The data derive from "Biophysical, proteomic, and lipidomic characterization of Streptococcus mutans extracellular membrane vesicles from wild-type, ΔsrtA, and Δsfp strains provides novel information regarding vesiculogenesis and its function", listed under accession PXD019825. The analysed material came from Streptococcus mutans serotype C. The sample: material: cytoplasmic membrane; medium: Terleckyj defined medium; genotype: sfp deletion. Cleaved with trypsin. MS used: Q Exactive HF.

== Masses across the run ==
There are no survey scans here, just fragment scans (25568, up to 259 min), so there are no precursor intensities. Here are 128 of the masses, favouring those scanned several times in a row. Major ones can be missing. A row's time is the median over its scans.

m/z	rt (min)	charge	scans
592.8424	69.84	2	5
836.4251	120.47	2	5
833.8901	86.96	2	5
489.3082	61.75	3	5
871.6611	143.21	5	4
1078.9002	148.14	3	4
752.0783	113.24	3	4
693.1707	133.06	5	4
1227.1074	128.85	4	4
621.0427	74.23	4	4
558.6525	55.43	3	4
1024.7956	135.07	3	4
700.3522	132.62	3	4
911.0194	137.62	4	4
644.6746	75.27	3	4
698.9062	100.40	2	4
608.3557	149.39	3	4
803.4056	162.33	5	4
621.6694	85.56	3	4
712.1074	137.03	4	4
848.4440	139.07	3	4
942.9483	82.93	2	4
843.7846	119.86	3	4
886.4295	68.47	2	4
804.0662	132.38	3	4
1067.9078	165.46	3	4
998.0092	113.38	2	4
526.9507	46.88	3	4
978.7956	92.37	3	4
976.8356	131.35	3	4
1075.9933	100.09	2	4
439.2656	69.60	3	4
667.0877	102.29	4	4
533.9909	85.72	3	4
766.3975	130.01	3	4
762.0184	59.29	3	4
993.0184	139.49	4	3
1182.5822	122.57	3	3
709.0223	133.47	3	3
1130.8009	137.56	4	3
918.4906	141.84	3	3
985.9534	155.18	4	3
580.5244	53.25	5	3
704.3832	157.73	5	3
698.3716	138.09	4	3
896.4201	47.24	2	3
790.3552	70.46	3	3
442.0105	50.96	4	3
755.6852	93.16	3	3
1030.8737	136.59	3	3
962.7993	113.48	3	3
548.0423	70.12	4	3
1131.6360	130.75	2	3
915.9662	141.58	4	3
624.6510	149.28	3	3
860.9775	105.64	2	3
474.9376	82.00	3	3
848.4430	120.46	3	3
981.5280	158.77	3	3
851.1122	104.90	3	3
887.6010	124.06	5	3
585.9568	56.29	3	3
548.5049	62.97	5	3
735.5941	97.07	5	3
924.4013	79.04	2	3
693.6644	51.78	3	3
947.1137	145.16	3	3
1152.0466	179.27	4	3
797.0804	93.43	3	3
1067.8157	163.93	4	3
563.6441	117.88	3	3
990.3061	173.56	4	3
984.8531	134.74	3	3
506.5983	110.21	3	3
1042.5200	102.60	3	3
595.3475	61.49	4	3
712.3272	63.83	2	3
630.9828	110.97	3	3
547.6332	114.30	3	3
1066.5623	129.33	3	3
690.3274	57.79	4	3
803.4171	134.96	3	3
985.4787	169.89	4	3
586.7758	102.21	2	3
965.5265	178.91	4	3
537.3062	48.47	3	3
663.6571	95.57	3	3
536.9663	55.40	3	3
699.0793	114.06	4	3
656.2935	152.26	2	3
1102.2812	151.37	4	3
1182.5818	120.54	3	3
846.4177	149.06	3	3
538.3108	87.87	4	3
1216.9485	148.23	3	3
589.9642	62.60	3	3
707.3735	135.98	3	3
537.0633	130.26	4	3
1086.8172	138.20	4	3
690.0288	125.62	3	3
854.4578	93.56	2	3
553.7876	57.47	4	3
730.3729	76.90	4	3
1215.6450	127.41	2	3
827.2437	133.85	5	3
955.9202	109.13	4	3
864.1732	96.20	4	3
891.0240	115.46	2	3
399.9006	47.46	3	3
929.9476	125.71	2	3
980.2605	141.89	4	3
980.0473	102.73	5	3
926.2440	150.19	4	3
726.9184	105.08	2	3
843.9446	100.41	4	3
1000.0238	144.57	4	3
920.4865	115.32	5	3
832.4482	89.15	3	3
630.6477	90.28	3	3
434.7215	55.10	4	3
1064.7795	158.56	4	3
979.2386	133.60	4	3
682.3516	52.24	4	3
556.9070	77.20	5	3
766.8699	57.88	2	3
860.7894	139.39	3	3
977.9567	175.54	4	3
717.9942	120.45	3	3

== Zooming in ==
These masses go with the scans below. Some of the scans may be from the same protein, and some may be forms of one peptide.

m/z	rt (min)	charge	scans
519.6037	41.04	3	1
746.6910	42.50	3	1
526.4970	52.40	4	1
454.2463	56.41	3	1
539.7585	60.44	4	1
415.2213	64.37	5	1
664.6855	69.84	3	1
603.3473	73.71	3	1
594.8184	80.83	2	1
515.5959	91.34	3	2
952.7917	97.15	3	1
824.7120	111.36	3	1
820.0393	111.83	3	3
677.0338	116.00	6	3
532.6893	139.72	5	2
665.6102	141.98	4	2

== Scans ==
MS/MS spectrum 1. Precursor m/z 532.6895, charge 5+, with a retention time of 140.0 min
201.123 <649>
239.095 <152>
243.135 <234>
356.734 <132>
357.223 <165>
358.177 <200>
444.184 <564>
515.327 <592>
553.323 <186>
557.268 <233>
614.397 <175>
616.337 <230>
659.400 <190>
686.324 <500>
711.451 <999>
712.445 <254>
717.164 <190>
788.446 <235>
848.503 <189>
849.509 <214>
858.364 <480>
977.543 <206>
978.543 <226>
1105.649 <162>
Identified fragments: 243.135 LE internal, 444.184 b4, 515.327 y4, 553.323 y9²⁺, 557.268 b5, 614.397 y5, 659.400 y11²⁺, 711.451 y6, 788.446 y13²⁺, 848.503 y7, 858.364 b7, 977.543 y8, 978.543 y8 13C, 1105.649 y9
Peptide: GDDRIWDILEEVIKEHPVLLNR
Estimated confidence: almost certain
Source protein: DNA-directed RNA polymerase subunit beta' (rpoC, Q8DS47)

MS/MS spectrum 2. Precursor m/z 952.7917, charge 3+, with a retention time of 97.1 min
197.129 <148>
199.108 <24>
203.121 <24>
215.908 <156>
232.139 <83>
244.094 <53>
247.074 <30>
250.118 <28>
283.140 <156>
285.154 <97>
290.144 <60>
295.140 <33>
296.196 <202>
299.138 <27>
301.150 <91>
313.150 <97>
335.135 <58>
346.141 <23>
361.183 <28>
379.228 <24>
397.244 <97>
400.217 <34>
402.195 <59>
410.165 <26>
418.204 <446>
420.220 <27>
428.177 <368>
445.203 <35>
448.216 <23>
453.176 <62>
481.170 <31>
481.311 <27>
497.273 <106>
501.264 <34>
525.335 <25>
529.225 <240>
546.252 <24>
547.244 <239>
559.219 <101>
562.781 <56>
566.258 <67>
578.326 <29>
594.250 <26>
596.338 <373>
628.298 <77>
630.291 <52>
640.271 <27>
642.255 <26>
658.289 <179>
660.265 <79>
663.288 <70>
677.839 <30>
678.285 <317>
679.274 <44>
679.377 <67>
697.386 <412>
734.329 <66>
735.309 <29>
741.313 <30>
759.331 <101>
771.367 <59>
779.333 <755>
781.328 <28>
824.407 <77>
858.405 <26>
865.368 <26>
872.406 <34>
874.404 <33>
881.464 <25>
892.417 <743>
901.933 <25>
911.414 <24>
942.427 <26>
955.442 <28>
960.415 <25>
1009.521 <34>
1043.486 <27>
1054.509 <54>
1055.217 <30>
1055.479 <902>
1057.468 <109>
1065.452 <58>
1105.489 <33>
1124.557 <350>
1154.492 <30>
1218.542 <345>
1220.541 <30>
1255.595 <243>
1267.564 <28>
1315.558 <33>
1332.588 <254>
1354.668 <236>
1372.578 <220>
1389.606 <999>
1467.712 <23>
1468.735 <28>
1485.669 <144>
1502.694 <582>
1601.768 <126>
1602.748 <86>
Identified fragments: 197.129 PV internal, 199.108 TP internal, 244.094 QD internal, 247.074 DM internal, 283.140 b3-H2O, 285.154 LGN internal, 290.144 y2, 295.140 PSQ-H2O internal, 296.196 PVV internal, 301.150 b3, 313.150 PSQ internal, 335.135 GNY internal, 346.141 DMV internal, 361.183 y3, 397.244 PVVT internal, 418.204 y4, 428.177 PSQD internal, 448.216 LGNY internal, 497.273 b5, 547.244 y5, 559.219 PSQDM internal, 562.781 b11²⁺, 578.326 b6-H2O, 596.338 b6, 628.298 b12²⁺, 658.289 y11-NH3²⁺, 677.839 b13²⁺, 678.285 y6, 679.377 b7-H2O, 697.386 b7, 779.333 y7, 874.404 y8-H2O, 881.464 b9, 892.417 y8, 1009.521 b10, 1055.479 y9, 1124.557 b11, 1218.542 y10, 1255.595 b12, 1315.558 y11-NH3, 1332.588 y11, 1354.668 b13, 1372.578 y12-NH3, 1389.606 y12, 1485.669 y13-NH3, 1502.694 y13, 1601.768 y14
Peptide: DGKPVVTPSQDMVLGNYYLTMEGADR
Estimated confidence: almost certain
Source protein: DNA-directed RNA polymerase subunit beta' (rpoC, Q8DS47)

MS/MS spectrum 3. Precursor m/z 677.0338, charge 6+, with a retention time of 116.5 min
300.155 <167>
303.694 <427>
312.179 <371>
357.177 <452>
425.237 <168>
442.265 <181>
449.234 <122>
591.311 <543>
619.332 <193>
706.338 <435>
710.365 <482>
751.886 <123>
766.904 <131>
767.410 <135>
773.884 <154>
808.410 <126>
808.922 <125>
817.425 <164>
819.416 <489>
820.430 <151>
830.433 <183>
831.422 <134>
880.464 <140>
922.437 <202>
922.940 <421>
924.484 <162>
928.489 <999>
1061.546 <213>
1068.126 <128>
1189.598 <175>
Identified fragments: 300.155 IAD internal, 312.179 y2, 357.177 GIAD internal, 425.237 DIPV internal, 449.234 y3, 591.311 y5, 619.332 y16³⁺, 706.338 y6, 710.365 b13²⁺, 766.904 b14²⁺, 767.410 b14²⁺ 13C, 773.884 y13²⁺, 808.922 b15-NH3²⁺, 817.425 b15²⁺, 819.416 y7, 830.433 y14²⁺, 928.489 y16²⁺, 1061.546 y9, 1189.598 y10
Peptide: LKDLGYYHSTLAGLTVGIADIPVIDNKQEIIDAAHHR
Estimated confidence: highly likely
Source protein: DNA-directed RNA polymerase subunit beta' (rpoC, Q8DS47)

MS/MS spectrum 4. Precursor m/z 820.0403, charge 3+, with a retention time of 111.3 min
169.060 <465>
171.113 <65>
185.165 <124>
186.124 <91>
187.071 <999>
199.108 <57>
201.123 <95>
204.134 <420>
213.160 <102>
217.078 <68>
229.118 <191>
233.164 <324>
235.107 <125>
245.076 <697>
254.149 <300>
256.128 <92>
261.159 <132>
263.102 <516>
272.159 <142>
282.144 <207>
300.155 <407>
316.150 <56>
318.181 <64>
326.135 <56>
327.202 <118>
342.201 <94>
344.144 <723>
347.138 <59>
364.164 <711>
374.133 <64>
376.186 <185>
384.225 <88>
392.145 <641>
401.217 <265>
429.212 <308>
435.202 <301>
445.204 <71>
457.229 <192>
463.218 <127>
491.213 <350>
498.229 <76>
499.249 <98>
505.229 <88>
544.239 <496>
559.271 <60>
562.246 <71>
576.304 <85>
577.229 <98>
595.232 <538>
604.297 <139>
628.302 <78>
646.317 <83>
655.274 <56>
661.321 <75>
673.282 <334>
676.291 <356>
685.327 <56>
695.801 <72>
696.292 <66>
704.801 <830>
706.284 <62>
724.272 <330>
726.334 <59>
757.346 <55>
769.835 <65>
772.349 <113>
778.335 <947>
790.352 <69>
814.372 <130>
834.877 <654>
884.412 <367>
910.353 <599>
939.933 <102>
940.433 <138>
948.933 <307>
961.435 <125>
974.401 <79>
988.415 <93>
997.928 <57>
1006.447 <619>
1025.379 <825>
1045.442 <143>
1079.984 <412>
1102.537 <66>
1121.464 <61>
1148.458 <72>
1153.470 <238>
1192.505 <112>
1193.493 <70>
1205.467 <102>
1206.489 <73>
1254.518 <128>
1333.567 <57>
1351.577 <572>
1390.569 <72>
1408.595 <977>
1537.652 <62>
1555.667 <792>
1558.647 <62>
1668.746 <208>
Identified fragments: 169.060 b2-H2O, 171.113 GL internal, 185.165 VI-CO internal, 186.124 y2-H2O, 187.071 b2, 199.108 PT internal, 201.123 EV-CO internal, 204.134 y2, 213.160 VI internal, 229.118 EV internal, 233.164 LF-CO internal, 235.107 FD-CO internal, 245.076 DE internal, 256.128 GPT internal, 261.159 LF internal, 263.102 FD internal, 272.159 a3, 282.144 b3-H2O, 300.155 b3, 318.181 GLF internal, 326.135 DEV-H2O internal, 327.202 PTK internal, 342.201 EVI internal, 344.144 DEV internal, 347.138 y3-NH3, 364.164 y3, 374.133 FDE-H2O internal, 376.186 LFD internal, 384.225 GPTK internal, 392.145 FDE internal, 429.212 b4-H2O, 435.202 y4, 457.229 DEVI internal, 491.213 FDEV internal, 505.229 LFDE internal, 544.239 b5-H2O, 562.246 b5, 595.232 y5, 673.282 b6-H2O, 676.291 y11²⁺, 695.801 y12-H2O²⁺, 696.292 y12-NH3²⁺, 704.801 y12²⁺, 724.272 y6, 757.346 PTKDWE internal, 772.349 b7-H2O, 778.335 y13²⁺, 834.877 y14²⁺, 884.412 y15²⁺, 910.353 y7, 939.933 y16-H2O²⁺, 940.433 y16-H2O²⁺ 13C, 948.933 y16²⁺, 997.928 y17-NH3²⁺, 1006.447 y17²⁺, 1025.379 y8, 1079.984 y18²⁺, 1153.470 y9, 1254.518 y10, 1333.567 y11-H2O, 1351.577 y11, 1408.595 y12, 1537.652 y13-H2O, 1555.667 y13, 1668.746 y14
Peptide: EGLFDEVIFGPTKDWEC[+57.0215]AC[+57.0215]GK
Estimated confidence: almost certain
Source protein: DNA-directed RNA polymerase subunit beta' (rpoC, Q8DS47)

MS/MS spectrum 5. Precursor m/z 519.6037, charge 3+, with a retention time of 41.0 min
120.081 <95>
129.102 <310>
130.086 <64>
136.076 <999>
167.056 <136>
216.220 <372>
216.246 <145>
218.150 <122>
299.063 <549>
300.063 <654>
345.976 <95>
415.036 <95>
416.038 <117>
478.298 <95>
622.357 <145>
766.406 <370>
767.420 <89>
Identified fragments: 120.081 immonium F, 129.102 y1-H2O, 130.086 y1-NH3, 136.076 immonium Y, 218.150 y2, 478.298 y4, 622.357 y6, 766.406 y8
Peptide: EKLQEYGSGSFIAK
Estimated confidence: highly likely
Source protein: DNA-directed RNA polymerase subunit beta' (rpoC, Q8DS47)

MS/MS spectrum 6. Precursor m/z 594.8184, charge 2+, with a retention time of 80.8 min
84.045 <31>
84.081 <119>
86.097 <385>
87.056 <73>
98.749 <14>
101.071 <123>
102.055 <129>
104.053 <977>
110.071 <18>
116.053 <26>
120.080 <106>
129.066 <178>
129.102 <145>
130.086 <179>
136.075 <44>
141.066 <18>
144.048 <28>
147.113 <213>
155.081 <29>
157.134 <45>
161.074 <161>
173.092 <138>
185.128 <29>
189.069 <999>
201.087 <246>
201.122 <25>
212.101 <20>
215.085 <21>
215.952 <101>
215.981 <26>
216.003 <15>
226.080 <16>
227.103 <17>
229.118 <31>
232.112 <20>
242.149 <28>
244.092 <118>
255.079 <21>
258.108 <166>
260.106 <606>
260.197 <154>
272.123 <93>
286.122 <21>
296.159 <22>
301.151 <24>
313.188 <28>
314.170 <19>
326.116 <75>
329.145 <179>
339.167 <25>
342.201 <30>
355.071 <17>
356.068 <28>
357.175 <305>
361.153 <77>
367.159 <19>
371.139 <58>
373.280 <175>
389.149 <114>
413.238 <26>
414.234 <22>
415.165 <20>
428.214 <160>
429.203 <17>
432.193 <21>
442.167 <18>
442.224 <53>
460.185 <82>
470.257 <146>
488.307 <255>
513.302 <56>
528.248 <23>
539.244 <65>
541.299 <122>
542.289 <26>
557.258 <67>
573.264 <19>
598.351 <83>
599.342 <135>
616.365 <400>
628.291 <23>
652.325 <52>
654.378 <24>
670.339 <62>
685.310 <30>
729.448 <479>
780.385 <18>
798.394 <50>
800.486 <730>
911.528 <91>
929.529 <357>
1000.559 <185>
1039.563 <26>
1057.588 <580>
Identified fragments: 84.045 immonium E-H2O, 84.081 immonium K-NH3, 86.097 immonium L/I, 101.071 immonium Q, 102.055 immonium E, 104.053 immonium M, 129.066 GA internal, 129.102 y1-H2O, 130.086 y1-NH3, 147.113 y1, 157.134 AI-CO internal, 161.074 a2, 173.092 AE-CO internal, 185.128 AI internal, 189.069 b2, 201.087 AE internal, 201.122 DL-CO internal, 229.118 DL internal, 232.112 a3, 242.149 IQ internal, 244.092 QD internal, 258.108 GAE internal, 260.106 b3, 260.197 y2, 272.123 AEA internal, 296.159 EAI-H2O internal, 313.188 AIQ internal, 314.170 EAI internal, 329.145 GAEA internal, 342.201 DLL internal, 357.175 IQD internal, 361.153 a4, 371.139 b4-H2O, 373.280 y3, 389.149 b4, 428.214 AIQD internal, 432.193 a5, 460.185 b5, 470.257 IQDL internal, 488.307 y4, 573.264 b6, 598.351 y5-H2O, 599.342 y5-NH3, 616.365 y5, 729.448 y6, 800.486 y7, 929.529 y8, 1000.559 y9, 1057.588 y10
Peptide: MGAEAIQDLLK
Estimated confidence: almost certain
Source protein: DNA-directed RNA polymerase subunit beta' (rpoC, Q8DS47)

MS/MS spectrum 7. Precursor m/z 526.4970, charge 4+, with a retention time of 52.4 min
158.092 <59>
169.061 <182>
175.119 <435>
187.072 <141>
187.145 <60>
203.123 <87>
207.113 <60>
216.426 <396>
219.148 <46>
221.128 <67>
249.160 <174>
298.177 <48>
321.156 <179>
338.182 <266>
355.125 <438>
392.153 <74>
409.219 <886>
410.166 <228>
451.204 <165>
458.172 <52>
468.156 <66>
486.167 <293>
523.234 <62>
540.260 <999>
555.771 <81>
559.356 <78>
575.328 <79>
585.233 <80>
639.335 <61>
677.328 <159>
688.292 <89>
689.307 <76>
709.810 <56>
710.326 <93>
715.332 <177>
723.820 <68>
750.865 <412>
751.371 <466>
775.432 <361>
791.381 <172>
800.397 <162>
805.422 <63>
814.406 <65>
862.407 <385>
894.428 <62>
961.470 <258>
Identified fragments: 158.092 y1-NH3, 169.061 b2-H2O, 175.119 y1, 187.072 b2, 321.156 y2-NH3, 338.182 y2, 355.125 b4-H2O, 409.219 y3, 486.167 b5-H2O, 523.234 y4-NH3, 540.260 y4, 555.771 y9²⁺, 585.233 b6-H2O, 639.335 y5, 677.328 y11²⁺, 688.292 b12-H2O²⁺, 723.820 b13-H2O²⁺, 750.865 y12²⁺, 751.371 y12²⁺ 13C, 800.397 y13²⁺, 894.428 y15²⁺
Peptide: EGEGMVFKDRDEAVMAYR
Estimated confidence: almost certain
Source protein: DNA-directed RNA polymerase subunit beta' (rpoC, Q8DS47)

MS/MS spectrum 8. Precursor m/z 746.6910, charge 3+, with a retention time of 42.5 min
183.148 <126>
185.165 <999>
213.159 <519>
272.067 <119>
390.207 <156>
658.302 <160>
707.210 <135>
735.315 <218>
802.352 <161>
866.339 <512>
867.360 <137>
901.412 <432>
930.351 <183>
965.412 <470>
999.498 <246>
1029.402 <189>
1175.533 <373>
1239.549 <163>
Identified fragments: 185.165 a2, 213.159 b2, 390.207 y4, 930.351 y8, 965.412 y9-CH4SO, 999.498 b9, 1029.402 y9, 1239.549 y11
Peptide: LVETQDAKNPIVM[+15.9949]M[+15.9949]MDSGAR
Estimated confidence: less likely
Also possible: LVETQDAKNPIVMM[+15.9949]M[+15.9949]DSGAR (less likely); LVETQDAKNPIVM[+15.9949]MM[+15.9949]DSGAR (less likely)
Too few site-determining ions to place the modification firmly.
Source protein: DNA-directed RNA polymerase subunit beta' (rpoC, Q8DS47)

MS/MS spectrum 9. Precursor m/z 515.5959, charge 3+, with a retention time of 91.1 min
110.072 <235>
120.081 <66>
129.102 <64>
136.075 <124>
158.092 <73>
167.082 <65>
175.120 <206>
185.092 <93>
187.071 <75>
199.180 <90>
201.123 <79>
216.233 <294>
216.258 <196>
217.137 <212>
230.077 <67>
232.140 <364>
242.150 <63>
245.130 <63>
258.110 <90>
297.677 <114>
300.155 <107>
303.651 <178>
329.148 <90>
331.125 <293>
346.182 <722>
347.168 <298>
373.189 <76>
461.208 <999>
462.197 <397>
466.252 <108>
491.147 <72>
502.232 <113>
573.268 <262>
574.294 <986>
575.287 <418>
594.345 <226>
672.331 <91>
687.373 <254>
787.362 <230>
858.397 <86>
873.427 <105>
Identified fragments: 158.092 y1-NH3, 175.120 y1, 187.071 DA internal, 217.137 a2, 230.077 DN internal, 232.140 y2, 242.150 LQ internal, 245.130 b2, 258.110 QE internal, 300.155 EAV internal, 346.182 y3, 373.189 b3, 461.208 y4, 502.232 b4, 573.268 b5, 574.294 y5, 672.331 b6, 687.373 y6, 787.362 b7, 858.397 b8, 873.427 y8
Peptide: MLQEAVDALIDNGR
Estimated confidence: almost certain
Source protein: DNA-directed RNA polymerase subunit beta' (rpoC, Q8DS47)

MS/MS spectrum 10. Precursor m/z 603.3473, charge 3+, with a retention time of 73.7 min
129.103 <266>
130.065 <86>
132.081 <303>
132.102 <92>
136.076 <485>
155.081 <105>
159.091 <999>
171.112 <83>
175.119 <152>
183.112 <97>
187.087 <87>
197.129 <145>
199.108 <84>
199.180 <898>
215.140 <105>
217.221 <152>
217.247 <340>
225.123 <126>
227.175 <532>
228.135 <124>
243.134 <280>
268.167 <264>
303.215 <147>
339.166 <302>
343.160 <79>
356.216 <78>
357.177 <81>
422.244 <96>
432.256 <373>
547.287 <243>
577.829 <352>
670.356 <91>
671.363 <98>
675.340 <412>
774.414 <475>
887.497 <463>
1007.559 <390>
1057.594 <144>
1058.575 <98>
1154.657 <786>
Identified fragments: 155.081 PG internal, 171.112 GI internal, 175.119 y1, 199.180 a2, 215.140 LE-CO internal, 225.123 LE-H2O internal, 227.175 b2, 228.135 LN internal, 243.134 LE internal, 268.167 PGI internal, 303.215 y2, 339.166 ELN-H2O internal, 343.160 VQN[+0.9840] internal, 356.216 b3, 357.177 ELN internal, 432.256 y3, 547.287 y4, 577.829 y10²⁺, 675.340 y5, 774.414 y6, 887.497 y7, 1057.594 y9, 1154.657 y10
Peptide: LLELNAPGIIVQN[+0.9840]EKR
Estimated confidence: almost certain
Source protein: DNA-directed RNA polymerase subunit beta' (rpoC, Q8DS47)

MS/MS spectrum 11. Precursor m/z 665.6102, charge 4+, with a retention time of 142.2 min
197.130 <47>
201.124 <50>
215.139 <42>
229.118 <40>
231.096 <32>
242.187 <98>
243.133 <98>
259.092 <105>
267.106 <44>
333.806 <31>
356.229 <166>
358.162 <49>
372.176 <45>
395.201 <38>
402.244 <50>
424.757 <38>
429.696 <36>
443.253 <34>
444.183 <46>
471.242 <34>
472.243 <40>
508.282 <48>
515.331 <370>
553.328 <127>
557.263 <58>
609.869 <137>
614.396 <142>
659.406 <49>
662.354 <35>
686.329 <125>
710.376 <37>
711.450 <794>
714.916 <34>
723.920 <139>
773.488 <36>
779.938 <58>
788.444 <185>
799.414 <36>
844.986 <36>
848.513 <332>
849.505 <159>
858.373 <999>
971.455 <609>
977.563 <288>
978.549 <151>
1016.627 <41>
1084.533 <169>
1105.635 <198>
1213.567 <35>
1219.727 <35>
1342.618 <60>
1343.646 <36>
Same neutral mass as scan 1, at another charge, but 2 min later. Recurring here: that scan's y5, y6, y7, y8, y9, y9²⁺, y11²⁺ and y13²⁺.
Identified fragments: 197.130 PV internal, 201.124 DI-CO internal, 215.139 LE-CO internal, 229.118 DI internal, 231.096 EE-CO internal, 242.187 IK internal, 243.133 LE internal, 259.092 EE internal, 267.106 EH internal, 356.229 y6²⁺, 358.162 EEV internal, 372.176 b6²⁺, 395.201 KEH internal, 402.244 y3, 424.757 y7²⁺, 429.696 b7²⁺, 444.183 b4, 471.242 DILE internal, 515.331 y4, 553.328 y9²⁺, 557.263 b5, 609.869 y10²⁺, 614.396 y5, 659.406 y11²⁺, 711.450 y6, 714.916 y12-H2O²⁺, 723.920 y12²⁺, 779.938 y13-NH3²⁺, 788.444 y13²⁺, 844.986 y14²⁺, 848.513 y7, 858.373 b7, 971.455 b8, 977.563 y8, 1084.533 b9, 1105.635 y9, 1213.567 b10, 1342.618 b11
Peptide: GDDRIWDILEEVIKEHPVLLNR
Estimated confidence: almost certain
Source protein: DNA-directed RNA polymerase subunit beta' (rpoC, Q8DS47)

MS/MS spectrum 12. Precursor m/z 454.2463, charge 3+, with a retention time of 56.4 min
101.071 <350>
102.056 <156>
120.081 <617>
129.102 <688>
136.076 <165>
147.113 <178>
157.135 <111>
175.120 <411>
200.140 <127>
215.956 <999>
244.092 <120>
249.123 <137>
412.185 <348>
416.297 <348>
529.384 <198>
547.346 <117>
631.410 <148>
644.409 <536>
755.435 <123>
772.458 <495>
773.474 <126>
Identified fragments: 101.071 immonium Q, 102.056 immonium E, 175.120 y1, 200.140 y3-NH3²⁺, 412.185 b5-CH4SO, 416.297 y3, 529.384 y4, 644.409 y5, 755.435 y6-NH3, 772.458 y6
Peptide: M[+15.9949]GAEAIQDLLKR
Estimated confidence: highly likely
Source protein: DNA-directed RNA polymerase subunit beta' (rpoC, Q8DS47)

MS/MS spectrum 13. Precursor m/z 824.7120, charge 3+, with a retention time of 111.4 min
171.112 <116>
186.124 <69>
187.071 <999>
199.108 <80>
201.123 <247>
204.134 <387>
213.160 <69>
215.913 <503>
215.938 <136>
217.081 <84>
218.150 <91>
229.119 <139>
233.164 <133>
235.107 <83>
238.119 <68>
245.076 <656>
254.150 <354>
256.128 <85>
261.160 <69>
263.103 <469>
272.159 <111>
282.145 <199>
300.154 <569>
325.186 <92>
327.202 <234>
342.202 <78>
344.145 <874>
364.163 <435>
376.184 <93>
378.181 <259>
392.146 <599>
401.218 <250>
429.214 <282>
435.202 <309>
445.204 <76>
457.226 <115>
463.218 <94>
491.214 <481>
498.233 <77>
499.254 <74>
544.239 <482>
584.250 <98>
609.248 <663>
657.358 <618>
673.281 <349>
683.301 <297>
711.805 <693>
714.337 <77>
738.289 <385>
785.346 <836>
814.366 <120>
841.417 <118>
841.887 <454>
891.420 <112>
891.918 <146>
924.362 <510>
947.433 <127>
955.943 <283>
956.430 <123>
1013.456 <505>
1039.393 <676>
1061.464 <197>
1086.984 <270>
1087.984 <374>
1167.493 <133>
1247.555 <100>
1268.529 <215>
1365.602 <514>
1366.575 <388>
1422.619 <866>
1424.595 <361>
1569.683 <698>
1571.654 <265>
Against scan 4, this peptide measures about 14.02 Da heavier. The peaks in common include scan 4's b2, b3, y2, y3 and y4. Moved by the same mass: that scan's y5 to 609.248, y6 to 738.289, y7 to 924.362, y8 to 1039.393, y9 to 1167.493.
Identified fragments: 171.112 GL internal, 186.124 y2-H2O, 187.071 b2, 199.108 PT internal, 201.123 EV-CO internal, 204.134 y2, 213.160 VI internal, 217.081 DE-CO internal, 229.119 EV internal, 233.164 LF-CO internal, 235.107 FD-CO internal, 238.119 GPT-H2O internal, 245.076 DE internal, 256.128 GPT internal, 261.160 LF internal, 263.103 FD internal, 272.159 a3, 282.145 b3-H2O, 300.154 b3, 327.202 PTK internal, 342.202 EVI internal, 344.145 DEV internal, 364.163 y3, 376.184 LFD internal, 392.146 FDE internal, 429.214 b4-H2O, 435.202 y4, 457.226 DEVI internal, 491.214 FDEV internal, 544.239 b5-H2O, 584.250 y9²⁺, 609.248 y5, 673.281 b6-H2O, 683.301 y11²⁺, 711.805 y12²⁺, 738.289 y6, 785.346 y13²⁺, 841.887 y14²⁺, 891.420 y15²⁺, 891.918 y15²⁺ 13C, 924.362 y7, 947.433 y16-NH3²⁺, 955.943 y16²⁺, 1013.456 y17²⁺, 1039.393 y8, 1086.984 y18²⁺, 1167.493 y9, 1268.529 y10, 1365.602 y11, 1422.619 y12, 1569.683 y13
Peptide: EGLFDEVIFGPTKDWEC[+71.0371]AC[+57.0215]GK
Estimated confidence: highly likely
Source protein: DNA-directed RNA polymerase subunit beta' (rpoC, Q8DS47)

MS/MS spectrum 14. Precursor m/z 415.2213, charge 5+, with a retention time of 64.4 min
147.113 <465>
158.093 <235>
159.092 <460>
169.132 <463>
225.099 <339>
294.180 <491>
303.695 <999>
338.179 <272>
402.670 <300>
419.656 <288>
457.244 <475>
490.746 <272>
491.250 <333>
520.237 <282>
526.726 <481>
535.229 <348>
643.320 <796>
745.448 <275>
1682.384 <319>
Identified fragments: 147.113 y1, 159.092 immonium W, 294.180 y2, 338.179 SHI internal, 457.244 y3, 490.746 y7²⁺, 491.250 y7²⁺ 13C, 643.320 y4
Peptide: M[+15.9949]GHIELKAPVSHIWYFK
Estimated confidence: highly likely
Source protein: DNA-directed RNA polymerase subunit beta' (rpoC, Q8DS47)

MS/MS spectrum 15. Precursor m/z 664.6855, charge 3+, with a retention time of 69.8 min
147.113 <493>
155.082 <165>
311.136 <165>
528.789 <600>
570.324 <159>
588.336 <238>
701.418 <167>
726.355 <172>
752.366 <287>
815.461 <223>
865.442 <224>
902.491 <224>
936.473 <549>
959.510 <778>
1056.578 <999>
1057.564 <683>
Identified fragments: 147.113 y1, 155.082 PG internal, 311.136 YF internal, 528.789 y10²⁺, 570.324 y5-H2O, 588.336 y5, 701.418 y6, 752.366 b6, 815.461 y7, 865.442 b7, 902.491 y8, 936.473 b8, 959.510 y9, 1056.578 y10
Peptide: TPDKYFLAPGSNIQEAIK
Estimated confidence: almost certain
Source protein: DNA-directed RNA polymerase subunit beta' (rpoC, Q8DS47)

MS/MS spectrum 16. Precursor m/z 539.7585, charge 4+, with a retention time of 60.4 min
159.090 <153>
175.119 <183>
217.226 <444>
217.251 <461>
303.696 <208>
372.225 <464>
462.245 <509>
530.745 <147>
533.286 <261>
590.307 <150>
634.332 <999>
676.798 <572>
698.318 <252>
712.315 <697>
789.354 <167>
Identified fragments: 159.090 immonium W, 175.119 y1, 462.245 y3, 530.745 b9²⁺, 533.286 y4, 634.332 y5, 676.798 b11²⁺, 712.315 b12²⁺, 789.354 b7
Peptide: RGLMTDDDRYEAVTATWR
Estimated confidence: highly likely
Source protein: DNA-directed RNA polymerase subunit beta' (rpoC, Q8DS47)

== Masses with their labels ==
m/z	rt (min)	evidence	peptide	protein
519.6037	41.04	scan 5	EKLQEYGSGSFIAK	rpoC
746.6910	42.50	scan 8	LVETQDAKNPIVM[+15.9949]M[+15.9949]MDSGAR (site uncertain)	rpoC
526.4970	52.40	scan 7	EGEGMVFKDRDEAVMAYR	rpoC
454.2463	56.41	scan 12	M[+15.9949]GAEAIQDLLKR	rpoC
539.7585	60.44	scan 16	RGLMTDDDRYEAVTATWR	rpoC
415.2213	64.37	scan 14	M[+15.9949]GHIELKAPVSHIWYFK	rpoC
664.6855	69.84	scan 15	TPDKYFLAPGSNIQEAIK	rpoC
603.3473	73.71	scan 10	LLELNAPGIIVQN[+0.9840]EKR	rpoC
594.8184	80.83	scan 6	MGAEAIQDLLK	rpoC
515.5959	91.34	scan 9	MLQEAVDALIDNGR	rpoC
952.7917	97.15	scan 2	DGKPVVTPSQDMVLGNYYLTMEGADR	rpoC
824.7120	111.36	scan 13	EGLFDEVIFGPTKDWEC[+71.0371]AC[+57.0215]GK	rpoC
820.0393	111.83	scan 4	EGLFDEVIFGPTKDWEC[+57.0215]AC[+57.0215]GK	rpoC
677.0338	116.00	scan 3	LKDLGYYHSTLAGLTVGIADIPVIDNKQEIIDAAHHR	rpoC
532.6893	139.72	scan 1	GDDRIWDILEEVIKEHPVLLNR	rpoC
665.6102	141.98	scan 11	GDDRIWDILEEVIKEHPVLLNR	rpoC

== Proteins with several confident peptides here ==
- Scans 1, 2, 3, 4, 5, 6, 7, 8, 9, 10, 11, 12, 13, 14, 15 and 16: 14 peptides of DNA-directed RNA polymerase subunit beta' (rpoC, Q8DS47). These scans cover residues 44-64, 92-108, 157-182, 272-301, 394-415, 485-528, 591-608, 644-680, 690-707 and 717-736 of its 1209 residues.